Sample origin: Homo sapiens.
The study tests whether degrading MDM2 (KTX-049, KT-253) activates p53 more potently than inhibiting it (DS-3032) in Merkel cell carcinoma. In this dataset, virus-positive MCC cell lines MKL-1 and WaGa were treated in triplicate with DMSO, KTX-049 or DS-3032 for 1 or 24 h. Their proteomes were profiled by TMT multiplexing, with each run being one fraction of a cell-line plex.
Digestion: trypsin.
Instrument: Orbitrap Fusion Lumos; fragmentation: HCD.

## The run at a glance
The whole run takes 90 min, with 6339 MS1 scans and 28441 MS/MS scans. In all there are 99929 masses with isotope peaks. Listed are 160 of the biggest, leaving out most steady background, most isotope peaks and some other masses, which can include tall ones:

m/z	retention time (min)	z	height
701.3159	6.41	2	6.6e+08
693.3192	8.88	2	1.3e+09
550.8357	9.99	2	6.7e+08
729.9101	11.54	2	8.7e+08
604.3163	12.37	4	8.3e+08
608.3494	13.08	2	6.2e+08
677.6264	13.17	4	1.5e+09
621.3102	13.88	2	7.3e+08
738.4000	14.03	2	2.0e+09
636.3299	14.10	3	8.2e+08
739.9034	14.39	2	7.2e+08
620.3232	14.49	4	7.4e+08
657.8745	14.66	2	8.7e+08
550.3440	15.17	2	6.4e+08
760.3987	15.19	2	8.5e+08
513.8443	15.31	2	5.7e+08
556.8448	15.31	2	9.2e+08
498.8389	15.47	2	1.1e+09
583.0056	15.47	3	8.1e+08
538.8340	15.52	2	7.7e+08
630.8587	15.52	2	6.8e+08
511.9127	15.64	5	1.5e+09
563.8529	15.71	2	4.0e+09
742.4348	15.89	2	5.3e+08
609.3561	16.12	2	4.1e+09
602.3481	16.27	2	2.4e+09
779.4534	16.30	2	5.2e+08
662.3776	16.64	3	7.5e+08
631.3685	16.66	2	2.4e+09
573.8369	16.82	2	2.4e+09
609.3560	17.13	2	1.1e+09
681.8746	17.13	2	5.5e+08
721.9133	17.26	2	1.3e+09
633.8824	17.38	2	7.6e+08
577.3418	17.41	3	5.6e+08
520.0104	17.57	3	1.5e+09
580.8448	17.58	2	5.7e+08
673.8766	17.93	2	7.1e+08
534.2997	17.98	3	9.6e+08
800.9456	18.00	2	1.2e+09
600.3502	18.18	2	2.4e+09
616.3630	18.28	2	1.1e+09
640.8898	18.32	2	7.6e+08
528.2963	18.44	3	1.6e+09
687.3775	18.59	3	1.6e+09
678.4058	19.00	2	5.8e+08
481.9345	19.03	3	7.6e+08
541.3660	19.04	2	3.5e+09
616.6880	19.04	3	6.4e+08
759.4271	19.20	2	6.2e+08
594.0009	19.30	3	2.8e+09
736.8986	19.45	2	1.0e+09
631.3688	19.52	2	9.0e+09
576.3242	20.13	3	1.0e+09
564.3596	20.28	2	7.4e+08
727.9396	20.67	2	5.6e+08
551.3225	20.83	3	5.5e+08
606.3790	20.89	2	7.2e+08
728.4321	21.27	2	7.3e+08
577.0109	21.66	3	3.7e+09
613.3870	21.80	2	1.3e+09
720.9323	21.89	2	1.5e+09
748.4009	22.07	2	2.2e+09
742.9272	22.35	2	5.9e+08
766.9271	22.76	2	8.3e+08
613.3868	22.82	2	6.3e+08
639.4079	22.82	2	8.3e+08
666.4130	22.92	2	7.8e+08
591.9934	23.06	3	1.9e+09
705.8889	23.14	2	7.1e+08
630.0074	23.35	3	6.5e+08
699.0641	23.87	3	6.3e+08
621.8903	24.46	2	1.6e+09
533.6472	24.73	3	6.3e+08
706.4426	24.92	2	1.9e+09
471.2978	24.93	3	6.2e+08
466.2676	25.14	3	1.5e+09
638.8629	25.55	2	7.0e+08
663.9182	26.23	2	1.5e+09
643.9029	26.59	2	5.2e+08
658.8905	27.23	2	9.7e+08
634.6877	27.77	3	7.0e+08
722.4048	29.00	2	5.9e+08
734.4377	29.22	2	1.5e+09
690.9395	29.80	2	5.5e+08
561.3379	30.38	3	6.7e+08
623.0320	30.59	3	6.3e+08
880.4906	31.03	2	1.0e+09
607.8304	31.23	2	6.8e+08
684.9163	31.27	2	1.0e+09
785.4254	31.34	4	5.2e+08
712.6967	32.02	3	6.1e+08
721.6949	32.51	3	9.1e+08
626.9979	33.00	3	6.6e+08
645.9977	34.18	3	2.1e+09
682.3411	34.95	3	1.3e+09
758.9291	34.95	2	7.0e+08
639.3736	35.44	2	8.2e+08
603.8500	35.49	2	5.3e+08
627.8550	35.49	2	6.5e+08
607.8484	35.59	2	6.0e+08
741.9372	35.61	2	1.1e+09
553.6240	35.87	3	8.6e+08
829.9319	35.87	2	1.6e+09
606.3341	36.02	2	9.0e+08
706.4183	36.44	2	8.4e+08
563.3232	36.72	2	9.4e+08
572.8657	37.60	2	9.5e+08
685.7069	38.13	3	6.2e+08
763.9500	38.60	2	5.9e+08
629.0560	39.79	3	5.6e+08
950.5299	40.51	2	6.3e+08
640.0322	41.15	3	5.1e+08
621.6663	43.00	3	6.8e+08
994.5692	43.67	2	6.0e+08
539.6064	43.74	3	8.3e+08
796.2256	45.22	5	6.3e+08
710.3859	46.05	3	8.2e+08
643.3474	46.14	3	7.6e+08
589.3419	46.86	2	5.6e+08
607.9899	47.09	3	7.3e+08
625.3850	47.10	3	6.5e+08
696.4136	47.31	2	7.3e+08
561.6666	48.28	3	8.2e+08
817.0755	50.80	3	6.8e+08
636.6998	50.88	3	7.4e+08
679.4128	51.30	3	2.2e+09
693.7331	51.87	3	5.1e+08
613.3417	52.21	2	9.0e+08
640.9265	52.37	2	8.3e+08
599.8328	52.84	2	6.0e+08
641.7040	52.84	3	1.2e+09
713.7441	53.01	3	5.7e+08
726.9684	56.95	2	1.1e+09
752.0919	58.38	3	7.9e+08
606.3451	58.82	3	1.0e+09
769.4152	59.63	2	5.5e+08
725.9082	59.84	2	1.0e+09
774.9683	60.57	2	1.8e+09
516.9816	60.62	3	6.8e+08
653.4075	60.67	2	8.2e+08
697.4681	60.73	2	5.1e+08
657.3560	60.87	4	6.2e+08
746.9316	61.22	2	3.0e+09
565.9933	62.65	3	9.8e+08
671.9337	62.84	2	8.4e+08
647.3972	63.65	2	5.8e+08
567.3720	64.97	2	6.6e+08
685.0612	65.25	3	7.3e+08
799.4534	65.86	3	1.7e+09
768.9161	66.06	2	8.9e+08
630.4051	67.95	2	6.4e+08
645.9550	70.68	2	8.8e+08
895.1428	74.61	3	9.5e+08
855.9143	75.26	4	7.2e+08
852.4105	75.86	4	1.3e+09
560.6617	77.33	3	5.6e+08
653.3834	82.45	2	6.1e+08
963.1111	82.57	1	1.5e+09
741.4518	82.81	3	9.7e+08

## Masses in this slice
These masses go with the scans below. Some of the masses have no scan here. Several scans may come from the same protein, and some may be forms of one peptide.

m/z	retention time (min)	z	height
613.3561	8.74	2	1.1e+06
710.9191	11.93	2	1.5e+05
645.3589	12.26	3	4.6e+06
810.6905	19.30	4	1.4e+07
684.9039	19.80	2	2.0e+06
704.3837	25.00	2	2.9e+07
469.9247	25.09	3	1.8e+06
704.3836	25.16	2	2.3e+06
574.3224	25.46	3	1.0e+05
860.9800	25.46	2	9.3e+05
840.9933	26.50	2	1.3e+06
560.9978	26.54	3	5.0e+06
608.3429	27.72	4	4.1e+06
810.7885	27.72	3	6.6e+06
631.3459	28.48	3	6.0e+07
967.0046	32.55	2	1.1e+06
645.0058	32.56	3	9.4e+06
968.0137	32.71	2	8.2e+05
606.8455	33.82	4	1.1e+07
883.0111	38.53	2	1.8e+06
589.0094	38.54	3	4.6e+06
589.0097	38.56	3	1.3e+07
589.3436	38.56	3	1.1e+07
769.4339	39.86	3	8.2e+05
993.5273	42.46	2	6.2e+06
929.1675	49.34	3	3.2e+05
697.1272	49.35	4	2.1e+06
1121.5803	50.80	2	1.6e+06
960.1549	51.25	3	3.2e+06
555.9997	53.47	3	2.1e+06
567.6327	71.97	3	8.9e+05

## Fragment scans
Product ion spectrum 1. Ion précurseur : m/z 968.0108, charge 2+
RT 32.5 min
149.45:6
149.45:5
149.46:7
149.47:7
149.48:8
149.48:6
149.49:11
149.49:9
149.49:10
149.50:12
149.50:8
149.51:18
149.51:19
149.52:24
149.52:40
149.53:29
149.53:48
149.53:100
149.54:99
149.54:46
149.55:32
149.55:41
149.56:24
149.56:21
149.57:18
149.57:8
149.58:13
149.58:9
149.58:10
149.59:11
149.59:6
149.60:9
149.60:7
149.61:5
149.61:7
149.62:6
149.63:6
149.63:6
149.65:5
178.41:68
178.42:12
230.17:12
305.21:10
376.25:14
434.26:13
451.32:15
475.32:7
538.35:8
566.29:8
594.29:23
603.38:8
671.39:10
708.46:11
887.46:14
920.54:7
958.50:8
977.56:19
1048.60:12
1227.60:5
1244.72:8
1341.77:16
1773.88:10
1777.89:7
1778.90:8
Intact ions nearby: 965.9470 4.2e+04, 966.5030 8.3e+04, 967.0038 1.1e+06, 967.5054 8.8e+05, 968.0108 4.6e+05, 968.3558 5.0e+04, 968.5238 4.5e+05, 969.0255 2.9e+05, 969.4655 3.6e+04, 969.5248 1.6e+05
First choice: not identified

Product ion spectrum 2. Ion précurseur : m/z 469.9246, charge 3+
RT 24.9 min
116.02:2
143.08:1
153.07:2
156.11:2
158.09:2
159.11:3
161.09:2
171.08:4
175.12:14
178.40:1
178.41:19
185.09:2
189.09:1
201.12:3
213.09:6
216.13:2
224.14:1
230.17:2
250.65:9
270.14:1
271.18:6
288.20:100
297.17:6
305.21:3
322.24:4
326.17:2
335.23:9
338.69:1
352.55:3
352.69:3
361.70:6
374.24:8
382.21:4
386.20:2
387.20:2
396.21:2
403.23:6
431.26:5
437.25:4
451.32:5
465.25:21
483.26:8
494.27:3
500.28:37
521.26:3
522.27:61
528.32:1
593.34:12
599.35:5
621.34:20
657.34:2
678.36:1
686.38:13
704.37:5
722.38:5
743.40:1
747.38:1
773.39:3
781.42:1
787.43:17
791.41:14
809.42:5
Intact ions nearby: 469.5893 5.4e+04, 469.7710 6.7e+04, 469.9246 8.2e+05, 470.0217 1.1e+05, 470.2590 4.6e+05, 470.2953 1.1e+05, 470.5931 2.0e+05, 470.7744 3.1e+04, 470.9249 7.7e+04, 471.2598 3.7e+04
First choice: [TMTpro]-C[Carbamidomethyl]GVTSVPDIR, probability 99%
Annotated peaks: 158.09 y1-NH3, 161.09 int. TS-CO, 171.08 int. TS-H2O, 175.12 y1, 185.09 int. PD-CO, 189.09 int. TS, 201.12 int. VT, 213.09 int. PD, 250.65 y4(2+), 271.18 y2-NH3, 288.20 y2, 305.21 intact tag, 326.17 int. PDI, 386.20 y3-NH3, 403.23 y3, 437.25 a1, 465.25 b1, 483.26 y4-NH3, 494.27 a2, 500.28 y4, 522.27 b2, 593.34 a3, 599.35 y5, 621.34 b3, 686.38 y6, 704.37 b4-H2O, 722.38 b4, 781.42 a5, 787.43 y7, 791.41 b5-H2O, 809.42 b5

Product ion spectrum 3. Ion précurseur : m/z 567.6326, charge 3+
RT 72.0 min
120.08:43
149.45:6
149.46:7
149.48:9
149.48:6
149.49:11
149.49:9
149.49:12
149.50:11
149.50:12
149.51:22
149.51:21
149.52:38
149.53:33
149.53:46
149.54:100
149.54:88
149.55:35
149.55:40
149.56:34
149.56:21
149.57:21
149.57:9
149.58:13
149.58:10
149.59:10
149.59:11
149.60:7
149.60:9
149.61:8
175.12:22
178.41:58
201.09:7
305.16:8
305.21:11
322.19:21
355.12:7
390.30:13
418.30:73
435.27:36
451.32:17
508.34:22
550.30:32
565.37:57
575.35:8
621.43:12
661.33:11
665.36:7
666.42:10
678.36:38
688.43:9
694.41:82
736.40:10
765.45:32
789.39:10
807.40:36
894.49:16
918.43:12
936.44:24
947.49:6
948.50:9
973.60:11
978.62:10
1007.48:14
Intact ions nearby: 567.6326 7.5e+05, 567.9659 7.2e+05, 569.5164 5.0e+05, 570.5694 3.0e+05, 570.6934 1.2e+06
First choice: [TMTpro]-LFEAEEQDLFR, probability 99%
Annotated peaks: 120.08 Imm-F, 175.12 y1, 201.09 int. EA, 305.16 y2-NH3, 305.21 intact tag, 322.19 y2, 390.30 a1, 418.30 b1, 435.27 y3, 550.30 y4, 565.37 b2, 661.33 y5-NH3, 666.42 a3, 678.36 y5, 694.41 b3, 765.45 b4, 789.39 y6-H2O, 807.40 y6, 894.49 b5, 918.43 y7-H2O, 936.44 y7, 1007.48 y8

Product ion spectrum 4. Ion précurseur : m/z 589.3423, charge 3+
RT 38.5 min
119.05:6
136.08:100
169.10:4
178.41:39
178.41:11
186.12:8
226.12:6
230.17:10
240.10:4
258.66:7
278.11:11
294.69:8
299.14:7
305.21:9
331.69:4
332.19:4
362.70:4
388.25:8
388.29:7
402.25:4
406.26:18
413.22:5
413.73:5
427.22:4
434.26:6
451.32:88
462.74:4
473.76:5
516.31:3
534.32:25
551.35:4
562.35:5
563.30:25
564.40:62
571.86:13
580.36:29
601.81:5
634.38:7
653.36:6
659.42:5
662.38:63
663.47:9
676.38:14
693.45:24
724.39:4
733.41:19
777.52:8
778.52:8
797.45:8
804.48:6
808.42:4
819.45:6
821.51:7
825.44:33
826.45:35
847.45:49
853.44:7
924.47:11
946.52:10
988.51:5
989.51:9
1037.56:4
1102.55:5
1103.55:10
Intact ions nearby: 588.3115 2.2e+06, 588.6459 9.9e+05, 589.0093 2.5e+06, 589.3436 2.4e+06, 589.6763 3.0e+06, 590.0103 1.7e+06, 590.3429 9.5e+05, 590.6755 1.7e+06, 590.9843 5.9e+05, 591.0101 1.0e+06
First choice: [TMTpro]-TQQYYNVLK[TMTpro] isolated at M+1, probability 99%
Annotated peaks: 136.08 Imm-Y, 278.11 int. YN, 305.21 intact tag, 406.26 b1, 451.32 y1, 516.31 b2-H2O, 534.32 b2, 564.40 y2, 634.38 a3, 662.38 b3, 663.47 y3, 777.52 y4, 778.52 y4 M+1, 797.45 a4, 808.42 b4-NH3, 825.44 b4, 826.45 b4 M+1, 988.51 b5, 989.51 b5 M+1, 1102.55 b6, 1103.55 b6 M+1

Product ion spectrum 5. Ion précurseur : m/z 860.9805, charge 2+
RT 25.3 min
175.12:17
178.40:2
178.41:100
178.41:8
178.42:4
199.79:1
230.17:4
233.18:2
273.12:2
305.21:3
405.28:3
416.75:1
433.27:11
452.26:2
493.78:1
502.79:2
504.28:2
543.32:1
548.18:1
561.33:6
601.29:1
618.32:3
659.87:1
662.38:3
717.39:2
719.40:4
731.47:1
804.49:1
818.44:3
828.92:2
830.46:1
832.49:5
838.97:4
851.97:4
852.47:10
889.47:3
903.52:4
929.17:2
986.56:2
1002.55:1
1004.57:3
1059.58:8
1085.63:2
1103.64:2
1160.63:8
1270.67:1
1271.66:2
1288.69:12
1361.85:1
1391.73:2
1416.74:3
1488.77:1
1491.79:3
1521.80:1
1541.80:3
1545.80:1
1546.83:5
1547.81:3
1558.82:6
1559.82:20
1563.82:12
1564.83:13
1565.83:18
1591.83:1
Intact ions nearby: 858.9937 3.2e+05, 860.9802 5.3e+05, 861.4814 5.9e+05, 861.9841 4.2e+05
First choice: [TMTpro]-QQTGLATVNTLDR, probability 99%
Annotated peaks: 175.12 y1, 273.12 y2-NH3, 305.21 intact tag, 405.28 a1, 433.27 b1, 504.28 y4, 543.32 b2-H2O, 561.33 b2, 601.29 y5-NH3, 618.32 y5, 662.38 b3, 717.39 y6, 719.40 b4, 804.49 a5, 818.44 y7, 832.49 b5, 851.97 parent-H2O(2+), 852.47 parent-NH3(2+), 889.47 y8, 903.52 b6, 986.56 b7-H2O, 1002.55 y9, 1004.57 b7, 1059.58 y10, 1085.63 b8-H2O, 1103.64 b8, 1160.63 y11, 1270.67 y12-H2O, 1271.66 y12-NH3, 1288.69 y12, 1546.83 b12

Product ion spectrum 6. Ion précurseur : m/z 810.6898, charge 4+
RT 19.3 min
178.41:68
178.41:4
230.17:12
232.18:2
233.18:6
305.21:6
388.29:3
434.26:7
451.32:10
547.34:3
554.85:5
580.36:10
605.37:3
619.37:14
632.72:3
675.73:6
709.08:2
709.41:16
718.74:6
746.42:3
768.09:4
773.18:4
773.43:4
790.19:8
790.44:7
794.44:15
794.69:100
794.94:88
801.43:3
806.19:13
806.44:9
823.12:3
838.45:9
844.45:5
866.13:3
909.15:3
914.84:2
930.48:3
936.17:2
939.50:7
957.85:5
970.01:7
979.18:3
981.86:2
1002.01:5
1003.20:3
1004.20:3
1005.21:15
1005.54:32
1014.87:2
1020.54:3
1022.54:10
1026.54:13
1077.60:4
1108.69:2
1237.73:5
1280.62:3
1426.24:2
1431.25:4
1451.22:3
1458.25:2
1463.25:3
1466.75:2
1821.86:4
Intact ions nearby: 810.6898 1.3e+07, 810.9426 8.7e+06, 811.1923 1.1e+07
First choice: [TMTpro]-EIK[TMTpro]EEPK[TMTpro]EEEM[Oxidation]TEEEK[TMTpro], probability 99%
Annotated peaks: 305.21 intact tag, 434.26 b1, 451.32 y1, 547.34 b2, 554.85 b4(2+), 580.36 y2, 619.37 b5(2+), 632.72 b8(3+), 675.73 b9(3+), 709.41 y3, 718.74 b10(3+), 794.69 parent-CH4SO(4+), 794.94 parent-CH4SO(4+) M+1, 801.43 b12(3+), 806.19 parent-H2O(4+), 806.44 parent-NH3(4+), 838.45 y4, 844.45 b13(3+), 930.48 b15(3+), 936.17 y15(3+), 939.50 y5, 970.01 y11-CH4SO(2+), 1002.01 y11(2+), 1022.54 y6-CH4SO, 1077.60 b10(2+), 1108.69 b4, 1237.73 b5, 1280.62 y8-CH4SO

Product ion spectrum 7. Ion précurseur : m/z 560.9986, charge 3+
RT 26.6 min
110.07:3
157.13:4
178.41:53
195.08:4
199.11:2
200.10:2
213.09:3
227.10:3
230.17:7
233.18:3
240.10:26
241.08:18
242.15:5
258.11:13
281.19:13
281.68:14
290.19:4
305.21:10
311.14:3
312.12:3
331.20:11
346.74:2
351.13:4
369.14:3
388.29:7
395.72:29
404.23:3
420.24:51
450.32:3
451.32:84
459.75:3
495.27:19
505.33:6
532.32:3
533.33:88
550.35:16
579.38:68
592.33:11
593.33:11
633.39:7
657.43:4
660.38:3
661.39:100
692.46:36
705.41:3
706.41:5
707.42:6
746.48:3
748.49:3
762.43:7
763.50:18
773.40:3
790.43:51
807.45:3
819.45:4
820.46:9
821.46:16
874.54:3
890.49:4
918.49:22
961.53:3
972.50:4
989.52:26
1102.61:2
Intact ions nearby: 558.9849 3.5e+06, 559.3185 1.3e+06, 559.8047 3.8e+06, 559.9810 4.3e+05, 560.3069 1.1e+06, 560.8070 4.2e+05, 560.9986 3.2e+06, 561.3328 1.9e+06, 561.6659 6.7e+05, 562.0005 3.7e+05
First choice: [TMTpro]-DIQEQALQK[TMTpro], probability 99%
Annotated peaks: 200.10 int. QA, 240.10 int. QE-H2O, 242.15 int. IQ, 258.11 int. QE, 281.68 y2-NH3(2+), 290.19 y2(2+), 305.21 intact tag, 346.74 y3(2+), 420.24 b1, 451.32 y1, 505.33 a2, 533.33 b2, 579.38 y2, 633.39 a3, 661.39 b3, 692.46 y3, 746.48 y4-NH3, 762.43 a4, 763.50 y4, 773.40 b4-NH3, 790.43 b4, 874.54 y5-NH3, 890.49 a5, 918.49 b5, 961.53 a6, 972.50 b6-NH3, 989.52 b6, 1102.61 b7

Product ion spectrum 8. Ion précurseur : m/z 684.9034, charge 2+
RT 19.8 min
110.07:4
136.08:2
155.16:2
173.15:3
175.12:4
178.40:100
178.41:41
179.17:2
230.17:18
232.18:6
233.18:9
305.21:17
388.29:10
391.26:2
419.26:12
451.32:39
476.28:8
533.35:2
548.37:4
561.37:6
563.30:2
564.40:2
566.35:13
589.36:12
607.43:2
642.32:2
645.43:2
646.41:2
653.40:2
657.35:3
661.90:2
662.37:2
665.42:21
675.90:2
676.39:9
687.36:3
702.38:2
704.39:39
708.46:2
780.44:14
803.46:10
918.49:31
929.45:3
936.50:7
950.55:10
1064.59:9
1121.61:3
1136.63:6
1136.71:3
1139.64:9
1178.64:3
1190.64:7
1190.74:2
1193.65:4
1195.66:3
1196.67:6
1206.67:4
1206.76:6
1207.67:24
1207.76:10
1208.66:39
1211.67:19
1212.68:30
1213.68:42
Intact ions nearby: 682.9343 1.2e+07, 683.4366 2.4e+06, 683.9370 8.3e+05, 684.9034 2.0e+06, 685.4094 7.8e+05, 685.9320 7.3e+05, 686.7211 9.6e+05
First choice: [TMTpro]-NGIDVDK[TMTpro], probability 99%
Annotated peaks: 305.21 intact tag, 391.26 a1, 419.26 b1, 451.32 y1, 476.28 b2, 561.37 a3, 566.35 y2, 589.36 b3, 665.42 y3, 675.90 parent-H2O(2+), 676.39 parent-NH3(2+), 687.36 b4-NH3, 704.39 b4, 780.44 y4, 803.46 b5, 918.49 b6, 950.55 y6

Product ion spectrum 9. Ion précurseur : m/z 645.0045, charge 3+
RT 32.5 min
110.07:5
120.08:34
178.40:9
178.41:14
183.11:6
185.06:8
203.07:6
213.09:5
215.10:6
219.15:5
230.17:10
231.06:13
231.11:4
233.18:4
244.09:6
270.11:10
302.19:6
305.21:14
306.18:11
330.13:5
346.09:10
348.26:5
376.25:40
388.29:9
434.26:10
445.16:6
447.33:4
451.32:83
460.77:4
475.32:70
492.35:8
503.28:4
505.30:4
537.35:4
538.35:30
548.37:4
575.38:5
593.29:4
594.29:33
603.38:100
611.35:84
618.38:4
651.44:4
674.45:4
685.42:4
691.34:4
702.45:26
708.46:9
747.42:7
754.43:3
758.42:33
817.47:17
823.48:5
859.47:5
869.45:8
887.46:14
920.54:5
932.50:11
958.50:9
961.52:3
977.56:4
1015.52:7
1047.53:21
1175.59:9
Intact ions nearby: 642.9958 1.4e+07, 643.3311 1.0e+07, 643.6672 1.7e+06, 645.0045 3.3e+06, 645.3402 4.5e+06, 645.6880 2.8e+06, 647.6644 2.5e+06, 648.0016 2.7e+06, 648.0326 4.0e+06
First choice: [TMTpro]-AVQVDDDQFC[Carbamidomethyl]K[TMTpro], probability 99%
Annotated peaks: 120.08 Imm-F, 203.07 int. DD-CO, 215.10 int. VD, 231.06 int. DD, 244.09 int. DQ, 305.21 intact tag, 306.18 y2(2+), 330.13 int. VDD, 346.09 int. DDD, 348.26 a1, 376.25 b1, 445.16 int. VDDD, 447.33 a2, 451.32 y1, 475.32 b2, 575.38 a3, 603.38 b3, 611.35 y2, 674.45 a4, 685.42 b4-NH3, 702.45 b4, 758.42 y3, 817.47 b5, 869.45 y4-NH3, 932.50 b6, 1047.53 b7, 1175.59 b8

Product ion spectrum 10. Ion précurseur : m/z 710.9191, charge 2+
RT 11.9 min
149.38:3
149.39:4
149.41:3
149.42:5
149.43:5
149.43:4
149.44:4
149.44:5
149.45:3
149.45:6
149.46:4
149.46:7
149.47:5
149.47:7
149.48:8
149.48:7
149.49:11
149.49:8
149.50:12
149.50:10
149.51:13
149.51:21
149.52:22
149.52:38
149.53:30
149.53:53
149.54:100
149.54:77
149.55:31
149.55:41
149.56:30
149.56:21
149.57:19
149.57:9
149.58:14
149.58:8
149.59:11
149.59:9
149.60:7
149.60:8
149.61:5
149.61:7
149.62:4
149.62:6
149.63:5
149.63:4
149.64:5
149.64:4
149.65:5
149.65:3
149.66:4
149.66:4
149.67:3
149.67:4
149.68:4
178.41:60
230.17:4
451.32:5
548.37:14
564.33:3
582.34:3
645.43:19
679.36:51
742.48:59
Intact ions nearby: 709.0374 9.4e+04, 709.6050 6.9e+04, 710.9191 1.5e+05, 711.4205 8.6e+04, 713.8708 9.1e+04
First choice: [TMTpro]-TSADPPPK[TMTpro], probability 98%
Annotated peaks: 451.32 y1, 548.37 y2, 564.33 b3, 645.43 y3, 679.36 b4, 742.48 y4

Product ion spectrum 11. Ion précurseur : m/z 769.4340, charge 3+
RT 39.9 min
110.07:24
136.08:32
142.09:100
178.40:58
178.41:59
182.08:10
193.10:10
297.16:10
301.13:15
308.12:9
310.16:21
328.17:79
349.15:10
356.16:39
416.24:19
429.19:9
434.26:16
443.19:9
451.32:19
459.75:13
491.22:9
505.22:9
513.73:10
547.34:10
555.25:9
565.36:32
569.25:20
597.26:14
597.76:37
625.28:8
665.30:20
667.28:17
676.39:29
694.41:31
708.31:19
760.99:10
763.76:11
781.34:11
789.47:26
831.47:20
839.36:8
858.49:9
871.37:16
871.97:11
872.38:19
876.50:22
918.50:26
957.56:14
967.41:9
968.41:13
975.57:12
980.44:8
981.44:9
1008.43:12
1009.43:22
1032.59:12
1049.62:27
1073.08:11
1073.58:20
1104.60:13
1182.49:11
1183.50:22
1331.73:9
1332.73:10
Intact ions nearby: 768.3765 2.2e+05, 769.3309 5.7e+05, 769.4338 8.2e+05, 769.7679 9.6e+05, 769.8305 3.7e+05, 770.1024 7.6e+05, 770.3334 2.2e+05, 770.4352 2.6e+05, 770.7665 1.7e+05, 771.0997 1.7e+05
First choice: [TMTpro]-ELEISVGK[Acetyl]SVSHENK[TMTpro], probability 90%
Annotated peaks: 110.07 Imm-H, 416.24 y4(2+), 434.26 b1, 451.32 y1, 459.75 y5(2+), 547.34 b2, 565.36 y2, 676.39 b3, 694.41 y3, 763.76 parent-NH3(3+), 789.47 b4, 831.47 y4, 858.49 b5-H2O, 871.97 y13-NH3(2+), 876.50 b5, 918.50 y5, 957.56 b6-H2O, 975.57 b6, 1032.59 b7, 1104.60 y7, 1331.73 y9, 1332.73 y9 M+1

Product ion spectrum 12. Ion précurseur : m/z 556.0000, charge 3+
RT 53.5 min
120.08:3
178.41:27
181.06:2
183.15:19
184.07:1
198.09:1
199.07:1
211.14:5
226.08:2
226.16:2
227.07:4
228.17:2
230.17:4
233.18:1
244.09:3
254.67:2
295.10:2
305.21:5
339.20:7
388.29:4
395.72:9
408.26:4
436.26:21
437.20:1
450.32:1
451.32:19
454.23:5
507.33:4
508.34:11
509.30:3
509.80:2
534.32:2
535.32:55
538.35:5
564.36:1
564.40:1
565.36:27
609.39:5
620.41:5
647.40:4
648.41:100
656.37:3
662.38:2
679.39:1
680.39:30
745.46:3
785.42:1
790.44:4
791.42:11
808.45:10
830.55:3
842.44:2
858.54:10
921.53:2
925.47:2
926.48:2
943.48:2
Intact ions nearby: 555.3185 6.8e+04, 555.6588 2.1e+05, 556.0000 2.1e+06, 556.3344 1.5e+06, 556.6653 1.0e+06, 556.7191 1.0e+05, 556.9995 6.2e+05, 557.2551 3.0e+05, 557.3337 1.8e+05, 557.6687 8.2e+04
First choice: [TMTpro]-MVLPIQDGGK[TMTpro], probability 99%
Annotated peaks: 183.15 int. LP-CO, 211.14 int. LP, 226.16 y1(2+), 244.09 int. QD, 254.67 y2(2+), 305.21 intact tag, 339.20 int. PIQ, 395.72 y5-H2O(2+), 408.26 a1, 436.26 b1, 451.32 y1, 454.23 int. PIQD, 507.33 a2, 508.34 y2, 509.80 y7(2+), 535.32 b2, 565.36 y3, 620.41 a3, 648.41 b3, 662.38 y4-H2O, 680.39 y4, 745.46 b4, 790.44 y5-H2O, 791.42 y5-NH3, 808.45 y5, 830.55 a5, 858.54 b5, 921.53 y6

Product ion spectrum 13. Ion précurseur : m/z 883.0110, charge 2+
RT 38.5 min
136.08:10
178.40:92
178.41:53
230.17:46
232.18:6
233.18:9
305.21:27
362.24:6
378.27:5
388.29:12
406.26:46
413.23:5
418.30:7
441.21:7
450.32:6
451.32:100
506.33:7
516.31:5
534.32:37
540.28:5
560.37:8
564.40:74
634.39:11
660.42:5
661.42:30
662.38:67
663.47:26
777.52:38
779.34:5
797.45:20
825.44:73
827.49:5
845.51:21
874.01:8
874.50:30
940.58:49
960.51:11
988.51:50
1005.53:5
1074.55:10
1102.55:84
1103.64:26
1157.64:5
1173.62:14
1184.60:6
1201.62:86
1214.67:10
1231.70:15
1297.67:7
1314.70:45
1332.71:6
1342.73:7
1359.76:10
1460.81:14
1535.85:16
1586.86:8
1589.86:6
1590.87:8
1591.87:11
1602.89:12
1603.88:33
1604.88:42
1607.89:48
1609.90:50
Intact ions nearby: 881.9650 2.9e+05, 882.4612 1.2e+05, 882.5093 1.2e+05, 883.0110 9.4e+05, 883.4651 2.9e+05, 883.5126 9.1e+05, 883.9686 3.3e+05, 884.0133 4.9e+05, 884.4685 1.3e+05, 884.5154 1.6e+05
First choice: [TMTpro]-TQQYYNVLK[TMTpro], probability 99%
Annotated peaks: 136.08 Imm-Y, 305.21 intact tag, 378.27 a1, 406.26 b1, 451.32 y1, 506.33 a2, 516.31 b2-H2O, 534.32 b2, 564.40 y2, 634.39 a3, 662.38 b3, 663.47 y3, 777.52 y4, 797.45 a4, 825.44 b4, 874.01 parent-H2O(2+), 874.50 parent-NH3(2+), 940.58 y5, 960.51 a5, 988.51 b5, 1074.55 a6, 1102.55 b6, 1103.64 y6, 1173.62 a7, 1184.60 b7-NH3, 1201.62 b7, 1214.67 y7-NH3, 1231.70 y7, 1297.67 b8-NH3, 1314.70 b8, 1342.73 y8-NH3, 1359.76 y8

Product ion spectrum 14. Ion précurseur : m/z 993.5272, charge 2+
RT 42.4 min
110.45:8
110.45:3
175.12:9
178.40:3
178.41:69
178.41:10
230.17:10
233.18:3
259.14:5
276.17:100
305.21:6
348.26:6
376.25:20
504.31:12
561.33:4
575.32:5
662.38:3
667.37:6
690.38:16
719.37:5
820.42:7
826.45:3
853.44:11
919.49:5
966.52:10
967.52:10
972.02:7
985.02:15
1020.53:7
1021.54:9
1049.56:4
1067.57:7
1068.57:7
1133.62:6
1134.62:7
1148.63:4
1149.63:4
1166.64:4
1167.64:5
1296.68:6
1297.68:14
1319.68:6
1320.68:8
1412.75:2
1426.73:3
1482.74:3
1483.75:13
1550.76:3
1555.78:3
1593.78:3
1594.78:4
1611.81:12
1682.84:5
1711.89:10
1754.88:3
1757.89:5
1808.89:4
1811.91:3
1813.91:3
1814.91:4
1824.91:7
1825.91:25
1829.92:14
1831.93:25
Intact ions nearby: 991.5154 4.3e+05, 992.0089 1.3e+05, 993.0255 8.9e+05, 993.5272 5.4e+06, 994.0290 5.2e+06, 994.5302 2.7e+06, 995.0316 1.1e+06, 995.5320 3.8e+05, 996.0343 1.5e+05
First choice: [TMTpro]-AQGEYLTVTGSLADTR, probability 99%
Annotated peaks: 175.12 y1, 259.14 y2-NH3, 276.17 y2, 305.21 intact tag, 348.26 a1, 376.25 b1, 504.31 b2, 561.33 b3, 575.32 y5, 662.38 a4, 690.38 b4, 719.37 y7, 820.42 y8, 853.44 b5, 919.49 y9, 966.52 b6, 967.52 b6 M+1, 1020.53 y10, 1049.56 b7-H2O, 1067.57 b7, 1068.57 b7 M+1, 1133.62 y11, 1134.62 y11 M+1, 1148.63 b8-H2O, 1149.63 b8-H2O M+1, 1166.64 b8, 1167.64 b8 M+1, 1296.68 y12, 1482.74 y14, 1593.78 y15-NH3, 1594.78 y15-NH3 M+1

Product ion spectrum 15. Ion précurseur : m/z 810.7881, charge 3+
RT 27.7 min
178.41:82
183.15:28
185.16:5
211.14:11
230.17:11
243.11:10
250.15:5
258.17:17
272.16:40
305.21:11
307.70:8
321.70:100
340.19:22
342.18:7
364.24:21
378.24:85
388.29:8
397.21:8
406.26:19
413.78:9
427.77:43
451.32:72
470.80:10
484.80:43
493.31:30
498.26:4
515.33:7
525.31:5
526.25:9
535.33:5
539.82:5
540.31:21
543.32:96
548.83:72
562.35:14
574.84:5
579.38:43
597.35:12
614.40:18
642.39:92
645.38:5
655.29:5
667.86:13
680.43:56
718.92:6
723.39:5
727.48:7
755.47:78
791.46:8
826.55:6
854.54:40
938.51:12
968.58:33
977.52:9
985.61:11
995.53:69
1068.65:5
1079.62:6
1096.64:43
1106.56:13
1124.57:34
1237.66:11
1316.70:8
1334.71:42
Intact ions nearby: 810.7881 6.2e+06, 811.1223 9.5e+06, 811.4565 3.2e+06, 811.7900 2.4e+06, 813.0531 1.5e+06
First choice: [TMTpro]-THVIVNQPLEGEETQK[TMTpro], probability 99%
Annotated peaks: 183.15 int. PL-CO, 211.14 int. PL, 243.11 int. NQ, 272.16 b2(2+), 305.21 intact tag, 321.70 b3(2+), 340.19 int. PLE, 342.18 int. VNQ, 378.24 b4(2+), 397.21 int. PLEG, 406.26 b1, 427.77 b5(2+), 451.32 y1, 484.80 b6(2+), 515.33 a2, 525.31 b2-H2O, 526.25 int. PLEGE, 539.82 b7-H2O(2+), 540.31 b7-NH3(2+), 543.32 b2, 548.83 b7(2+), 562.35 y2-NH3, 579.38 y2, 597.35 b8(2+), 614.40 a3, 642.39 b3, 645.38 b9-NH3(2+), 655.29 int. PLEGEE, 667.86 y9(2+), 680.43 y3, 727.48 a4, 755.47 b4, 791.46 y4-H2O, 826.55 a5, 854.54 b5, 938.51 y5, 968.58 b6, 977.52 y6-H2O, 995.53 y6, 1068.65 a7, 1079.62 b7-NH3, 1096.64 b7, 1106.56 y7-H2O, 1124.57 y7, 1237.66 y8, 1316.70 y9-H2O, 1334.71 y9

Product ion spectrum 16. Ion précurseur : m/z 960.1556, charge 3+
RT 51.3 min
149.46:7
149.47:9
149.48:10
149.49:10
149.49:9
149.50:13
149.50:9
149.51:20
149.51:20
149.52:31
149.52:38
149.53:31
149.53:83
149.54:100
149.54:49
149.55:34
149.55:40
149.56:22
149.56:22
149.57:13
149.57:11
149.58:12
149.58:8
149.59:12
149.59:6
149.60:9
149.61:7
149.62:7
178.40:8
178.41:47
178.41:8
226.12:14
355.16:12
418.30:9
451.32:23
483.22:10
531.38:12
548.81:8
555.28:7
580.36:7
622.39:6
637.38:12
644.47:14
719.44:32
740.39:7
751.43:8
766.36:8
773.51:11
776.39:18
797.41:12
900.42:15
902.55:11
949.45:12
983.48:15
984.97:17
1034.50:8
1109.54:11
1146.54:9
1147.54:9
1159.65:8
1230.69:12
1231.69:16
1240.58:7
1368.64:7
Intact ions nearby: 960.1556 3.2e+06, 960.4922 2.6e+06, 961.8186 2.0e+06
First choice: [TMTpro]-LLLEETSSAPQEQYGEC[Carbamidomethyl]GEK[TMTpro] isolated at M+2, probability 90%
Annotated peaks: 418.30 b1, 451.32 y1, 531.38 b2, 580.36 y2, 637.38 y3, 644.47 b3, 766.36 y10(2+), 773.51 b4, 797.41 y4, 902.55 b5, 983.48 y6, 1146.54 y7, 1147.54 y7 M+1, 1159.65 b8-H2O, 1230.69 b9-H2O, 1231.69 b9-H2O M+1

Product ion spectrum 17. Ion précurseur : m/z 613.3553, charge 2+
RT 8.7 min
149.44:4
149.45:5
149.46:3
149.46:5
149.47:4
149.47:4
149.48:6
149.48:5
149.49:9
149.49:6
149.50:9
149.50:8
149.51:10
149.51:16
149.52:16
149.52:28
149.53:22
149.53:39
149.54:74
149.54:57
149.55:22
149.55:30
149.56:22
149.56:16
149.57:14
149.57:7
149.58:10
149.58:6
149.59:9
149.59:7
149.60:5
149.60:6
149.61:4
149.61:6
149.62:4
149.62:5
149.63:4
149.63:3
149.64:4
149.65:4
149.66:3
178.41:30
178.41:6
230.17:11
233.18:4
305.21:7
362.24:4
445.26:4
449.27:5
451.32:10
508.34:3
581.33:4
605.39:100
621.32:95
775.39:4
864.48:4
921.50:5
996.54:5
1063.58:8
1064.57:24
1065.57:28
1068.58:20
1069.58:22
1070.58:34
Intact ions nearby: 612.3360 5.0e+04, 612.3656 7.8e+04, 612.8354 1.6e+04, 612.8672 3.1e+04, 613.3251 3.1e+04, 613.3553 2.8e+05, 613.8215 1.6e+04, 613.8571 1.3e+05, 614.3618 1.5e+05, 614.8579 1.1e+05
First choice: [TMTpro]-GSGDPGK[TMTpro], probability 99%
Annotated peaks: 305.21 intact tag, 362.24 b1, 449.27 b2, 451.32 y1, 508.34 y2, 605.39 y3, 621.32 b4, 775.39 b6, 864.48 y6

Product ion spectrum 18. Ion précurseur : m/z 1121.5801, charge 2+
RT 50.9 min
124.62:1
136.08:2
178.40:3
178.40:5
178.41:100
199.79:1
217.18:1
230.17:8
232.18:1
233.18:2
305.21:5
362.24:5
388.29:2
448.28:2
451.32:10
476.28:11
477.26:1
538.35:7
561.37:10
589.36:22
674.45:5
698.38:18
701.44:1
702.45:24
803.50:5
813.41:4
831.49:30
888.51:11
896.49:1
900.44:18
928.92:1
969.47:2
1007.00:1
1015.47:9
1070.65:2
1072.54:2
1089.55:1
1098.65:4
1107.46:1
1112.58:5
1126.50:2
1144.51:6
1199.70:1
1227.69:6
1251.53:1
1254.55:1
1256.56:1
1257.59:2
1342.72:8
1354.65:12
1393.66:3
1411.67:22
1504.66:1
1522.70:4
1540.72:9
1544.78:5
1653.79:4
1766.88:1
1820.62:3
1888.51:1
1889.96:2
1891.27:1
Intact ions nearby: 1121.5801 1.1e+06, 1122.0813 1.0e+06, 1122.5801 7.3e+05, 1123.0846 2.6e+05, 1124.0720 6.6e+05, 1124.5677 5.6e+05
First choice: [TMTpro]-GNLLEGPLEDSDC[Carbamidomethyl]SK[TMTpro], probability 99%
Annotated peaks: 305.21 intact tag, 362.24 b1, 448.28 a2, 451.32 y1, 476.28 b2, 538.35 y2, 561.37 a3, 589.36 b3, 674.45 a4, 698.38 y3, 702.45 b4, 803.50 a5, 813.41 y4, 831.49 b5, 888.51 b6, 900.44 y5, 1015.47 y6, 1070.65 a8, 1098.65 b8, 1112.58 parent-H2O(2+), 1126.50 y7-H2O, 1144.51 y7, 1199.70 a9, 1227.69 b9, 1257.59 y8, 1342.72 b10, 1354.65 y9, 1393.66 y10-H2O, 1411.67 y10, 1522.70 y11-H2O, 1540.72 y11, 1544.78 b12, 1653.79 y12, 1766.88 y13

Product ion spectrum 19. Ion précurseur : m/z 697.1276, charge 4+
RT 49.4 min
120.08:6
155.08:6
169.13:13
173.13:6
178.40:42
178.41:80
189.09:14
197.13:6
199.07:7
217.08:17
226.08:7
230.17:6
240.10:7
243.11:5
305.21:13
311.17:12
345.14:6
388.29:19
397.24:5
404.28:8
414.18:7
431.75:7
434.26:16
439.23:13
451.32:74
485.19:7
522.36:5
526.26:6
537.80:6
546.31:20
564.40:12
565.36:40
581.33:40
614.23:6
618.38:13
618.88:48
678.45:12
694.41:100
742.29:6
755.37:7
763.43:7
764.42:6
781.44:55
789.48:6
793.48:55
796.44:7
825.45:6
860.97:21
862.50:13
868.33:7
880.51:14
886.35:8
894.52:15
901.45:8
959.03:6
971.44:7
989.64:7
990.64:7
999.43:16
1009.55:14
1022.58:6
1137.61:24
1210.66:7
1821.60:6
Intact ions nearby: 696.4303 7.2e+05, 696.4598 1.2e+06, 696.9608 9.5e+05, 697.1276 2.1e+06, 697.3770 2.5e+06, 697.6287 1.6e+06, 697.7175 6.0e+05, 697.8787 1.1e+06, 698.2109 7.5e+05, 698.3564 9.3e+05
First choice: [TMTpro]-EFLVSEQPVNQSTQISENK[TMTpro], probability 99%
Annotated peaks: 120.08 Imm-F, 169.13 int. PV-CO, 189.09 int. ST, 197.13 int. PV, 199.07 int. SE-H2O, 217.08 int. SE, 243.11 int. NQ, 305.21 intact tag, 311.17 int. PVN, 345.14 int. SEQ, 434.26 b1, 439.23 int. QPVN, 451.32 y1, 526.26 int. PVNQS, 565.36 y2, 581.33 b2, 694.41 b3, 763.43 y4-H2O, 781.44 y4, 793.48 b4, 862.50 b5-H2O, 880.51 b5, 894.52 y5, 1009.55 b6, 1022.58 y6, 1137.61 b7, 1210.66 y8

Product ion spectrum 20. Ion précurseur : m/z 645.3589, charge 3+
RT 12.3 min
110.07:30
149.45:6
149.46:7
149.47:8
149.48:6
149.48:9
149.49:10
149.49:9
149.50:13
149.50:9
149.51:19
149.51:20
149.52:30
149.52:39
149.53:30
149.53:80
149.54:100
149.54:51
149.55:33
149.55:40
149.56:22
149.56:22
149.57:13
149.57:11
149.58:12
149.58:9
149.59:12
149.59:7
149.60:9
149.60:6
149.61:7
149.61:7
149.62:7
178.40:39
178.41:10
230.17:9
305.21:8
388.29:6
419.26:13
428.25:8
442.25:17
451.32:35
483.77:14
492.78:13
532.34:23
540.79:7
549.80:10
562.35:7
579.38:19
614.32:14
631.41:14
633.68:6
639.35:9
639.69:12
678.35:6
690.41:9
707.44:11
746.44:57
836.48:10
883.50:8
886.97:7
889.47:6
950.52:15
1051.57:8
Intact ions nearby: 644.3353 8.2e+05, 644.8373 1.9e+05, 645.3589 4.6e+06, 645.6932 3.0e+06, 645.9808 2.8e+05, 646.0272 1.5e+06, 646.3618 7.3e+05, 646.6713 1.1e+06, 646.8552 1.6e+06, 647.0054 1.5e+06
First choice: [TMTpro]-NIVDHTNEQQK[TMTpro], probability 99%
Annotated peaks: 110.07 Imm-H, 305.21 intact tag, 419.26 b1, 442.25 b5(2+), 451.32 y1, 483.77 b6-H2O(2+), 492.78 b6(2+), 532.34 b2, 540.79 b7-H2O(2+), 549.80 b7(2+), 562.35 y2-NH3, 579.38 y2, 614.32 b8(2+), 631.41 b3, 639.35 parent-H2O(3+), 639.69 parent-NH3(3+), 678.35 b9(2+), 690.41 y3-NH3, 707.44 y3, 746.44 b4, 836.48 y4, 883.50 b5, 950.52 y5, 1051.57 y6

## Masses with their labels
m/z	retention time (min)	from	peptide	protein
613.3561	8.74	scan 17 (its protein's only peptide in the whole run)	[TMTpro]-GSGDPGK[TMTpro]	SP1 (rests on one peptide)
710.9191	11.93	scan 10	[TMTpro]-TSADPPPK[TMTpro]	ZNF512B
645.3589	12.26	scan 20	[TMTpro]-NIVDHTNEQQK[TMTpro]	KIF3B
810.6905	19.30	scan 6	[TMTpro]-EIK[TMTpro]EEPK[TMTpro]EEEM[Oxidation]TEEEK[TMTpro]	TCERG1
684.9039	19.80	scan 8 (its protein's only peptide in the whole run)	[TMTpro]-NGIDVDK[TMTpro]	SAMHD1 (rests on one peptide)
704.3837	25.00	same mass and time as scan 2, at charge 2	[TMTpro]-C[Carbamidomethyl]GVTSVPDIR	ILKAP
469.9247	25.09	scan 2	[TMTpro]-C[Carbamidomethyl]GVTSVPDIR	ILKAP
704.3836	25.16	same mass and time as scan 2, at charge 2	[TMTpro]-C[Carbamidomethyl]GVTSVPDIR	ILKAP
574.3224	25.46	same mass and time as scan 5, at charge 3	[TMTpro]-QQTGLATVNTLDR	CRYBG3
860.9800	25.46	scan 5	[TMTpro]-QQTGLATVNTLDR	CRYBG3
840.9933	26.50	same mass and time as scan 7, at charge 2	[TMTpro]-DIQEQALQK[TMTpro]	KAT6A
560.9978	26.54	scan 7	[TMTpro]-DIQEQALQK[TMTpro]	KAT6A
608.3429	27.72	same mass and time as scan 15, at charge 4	[TMTpro]-THVIVNQPLEGEETQK[TMTpro]	CRYBG3
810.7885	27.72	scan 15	[TMTpro]-THVIVNQPLEGEETQK[TMTpro]	CRYBG3
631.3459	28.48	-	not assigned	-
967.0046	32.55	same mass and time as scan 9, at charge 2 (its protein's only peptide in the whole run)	[TMTpro]-AVQVDDDQFC[Carbamidomethyl]K[TMTpro]	SIKE1 (rests on one peptide)
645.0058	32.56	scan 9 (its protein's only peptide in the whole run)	[TMTpro]-AVQVDDDQFC[Carbamidomethyl]K[TMTpro]	SIKE1 (rests on one peptide)
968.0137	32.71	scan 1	not assigned	-
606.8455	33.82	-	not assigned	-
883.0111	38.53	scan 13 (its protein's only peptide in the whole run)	[TMTpro]-TQQYYNVLK[TMTpro]	ACSF2 (rests on one peptide)
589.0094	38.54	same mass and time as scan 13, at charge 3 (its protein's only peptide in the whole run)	[TMTpro]-TQQYYNVLK[TMTpro]	ACSF2 (rests on one peptide)
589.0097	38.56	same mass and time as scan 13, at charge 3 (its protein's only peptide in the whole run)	[TMTpro]-TQQYYNVLK[TMTpro]	ACSF2 (rests on one peptide)
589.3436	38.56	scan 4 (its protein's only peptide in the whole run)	[TMTpro]-TQQYYNVLK[TMTpro] isolated at M+1	ACSF2 (rests on one peptide)
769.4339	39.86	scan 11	[TMTpro]-ELEISVGK[Acetyl]SVSHENK[TMTpro]	KAT6A
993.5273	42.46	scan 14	[TMTpro]-AQGEYLTVTGSLADTR	CRYBG3
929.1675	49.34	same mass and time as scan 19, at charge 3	[TMTpro]-EFLVSEQPVNQSTQISENK[TMTpro]	CRYBG3
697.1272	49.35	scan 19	[TMTpro]-EFLVSEQPVNQSTQISENK[TMTpro]	CRYBG3
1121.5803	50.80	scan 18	[TMTpro]-GNLLEGPLEDSDC[Carbamidomethyl]SK[TMTpro]	CRYBG3
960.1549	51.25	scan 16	[TMTpro]-LLLEETSSAPQEQYGEC[Carbamidomethyl]GEK[TMTpro] isolated at M+2	KAT6A
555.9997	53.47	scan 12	[TMTpro]-MVLPIQDGGK[TMTpro]	INTS10
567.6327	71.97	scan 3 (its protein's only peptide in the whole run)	[TMTpro]-LFEAEEQDLFR	EHD3 (rests on one peptide)

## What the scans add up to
- Scans 5, 14, 15, 18 and 19: 5 peptides of Very large A-kinase anchor protein (CRYBG3, Q68DQ2). These scans cover residues 244-256, 294-308, 1357-1375, 2846-2861 and 2949-2964 of its 2970 residues.
- Scans 7, 11 and 16: 3 peptides of Histone acetyltransferase KAT6A (KAT6A, Q92794). These scans cover residues 487-495, 808-822 and 886-905 of its 2004 residues.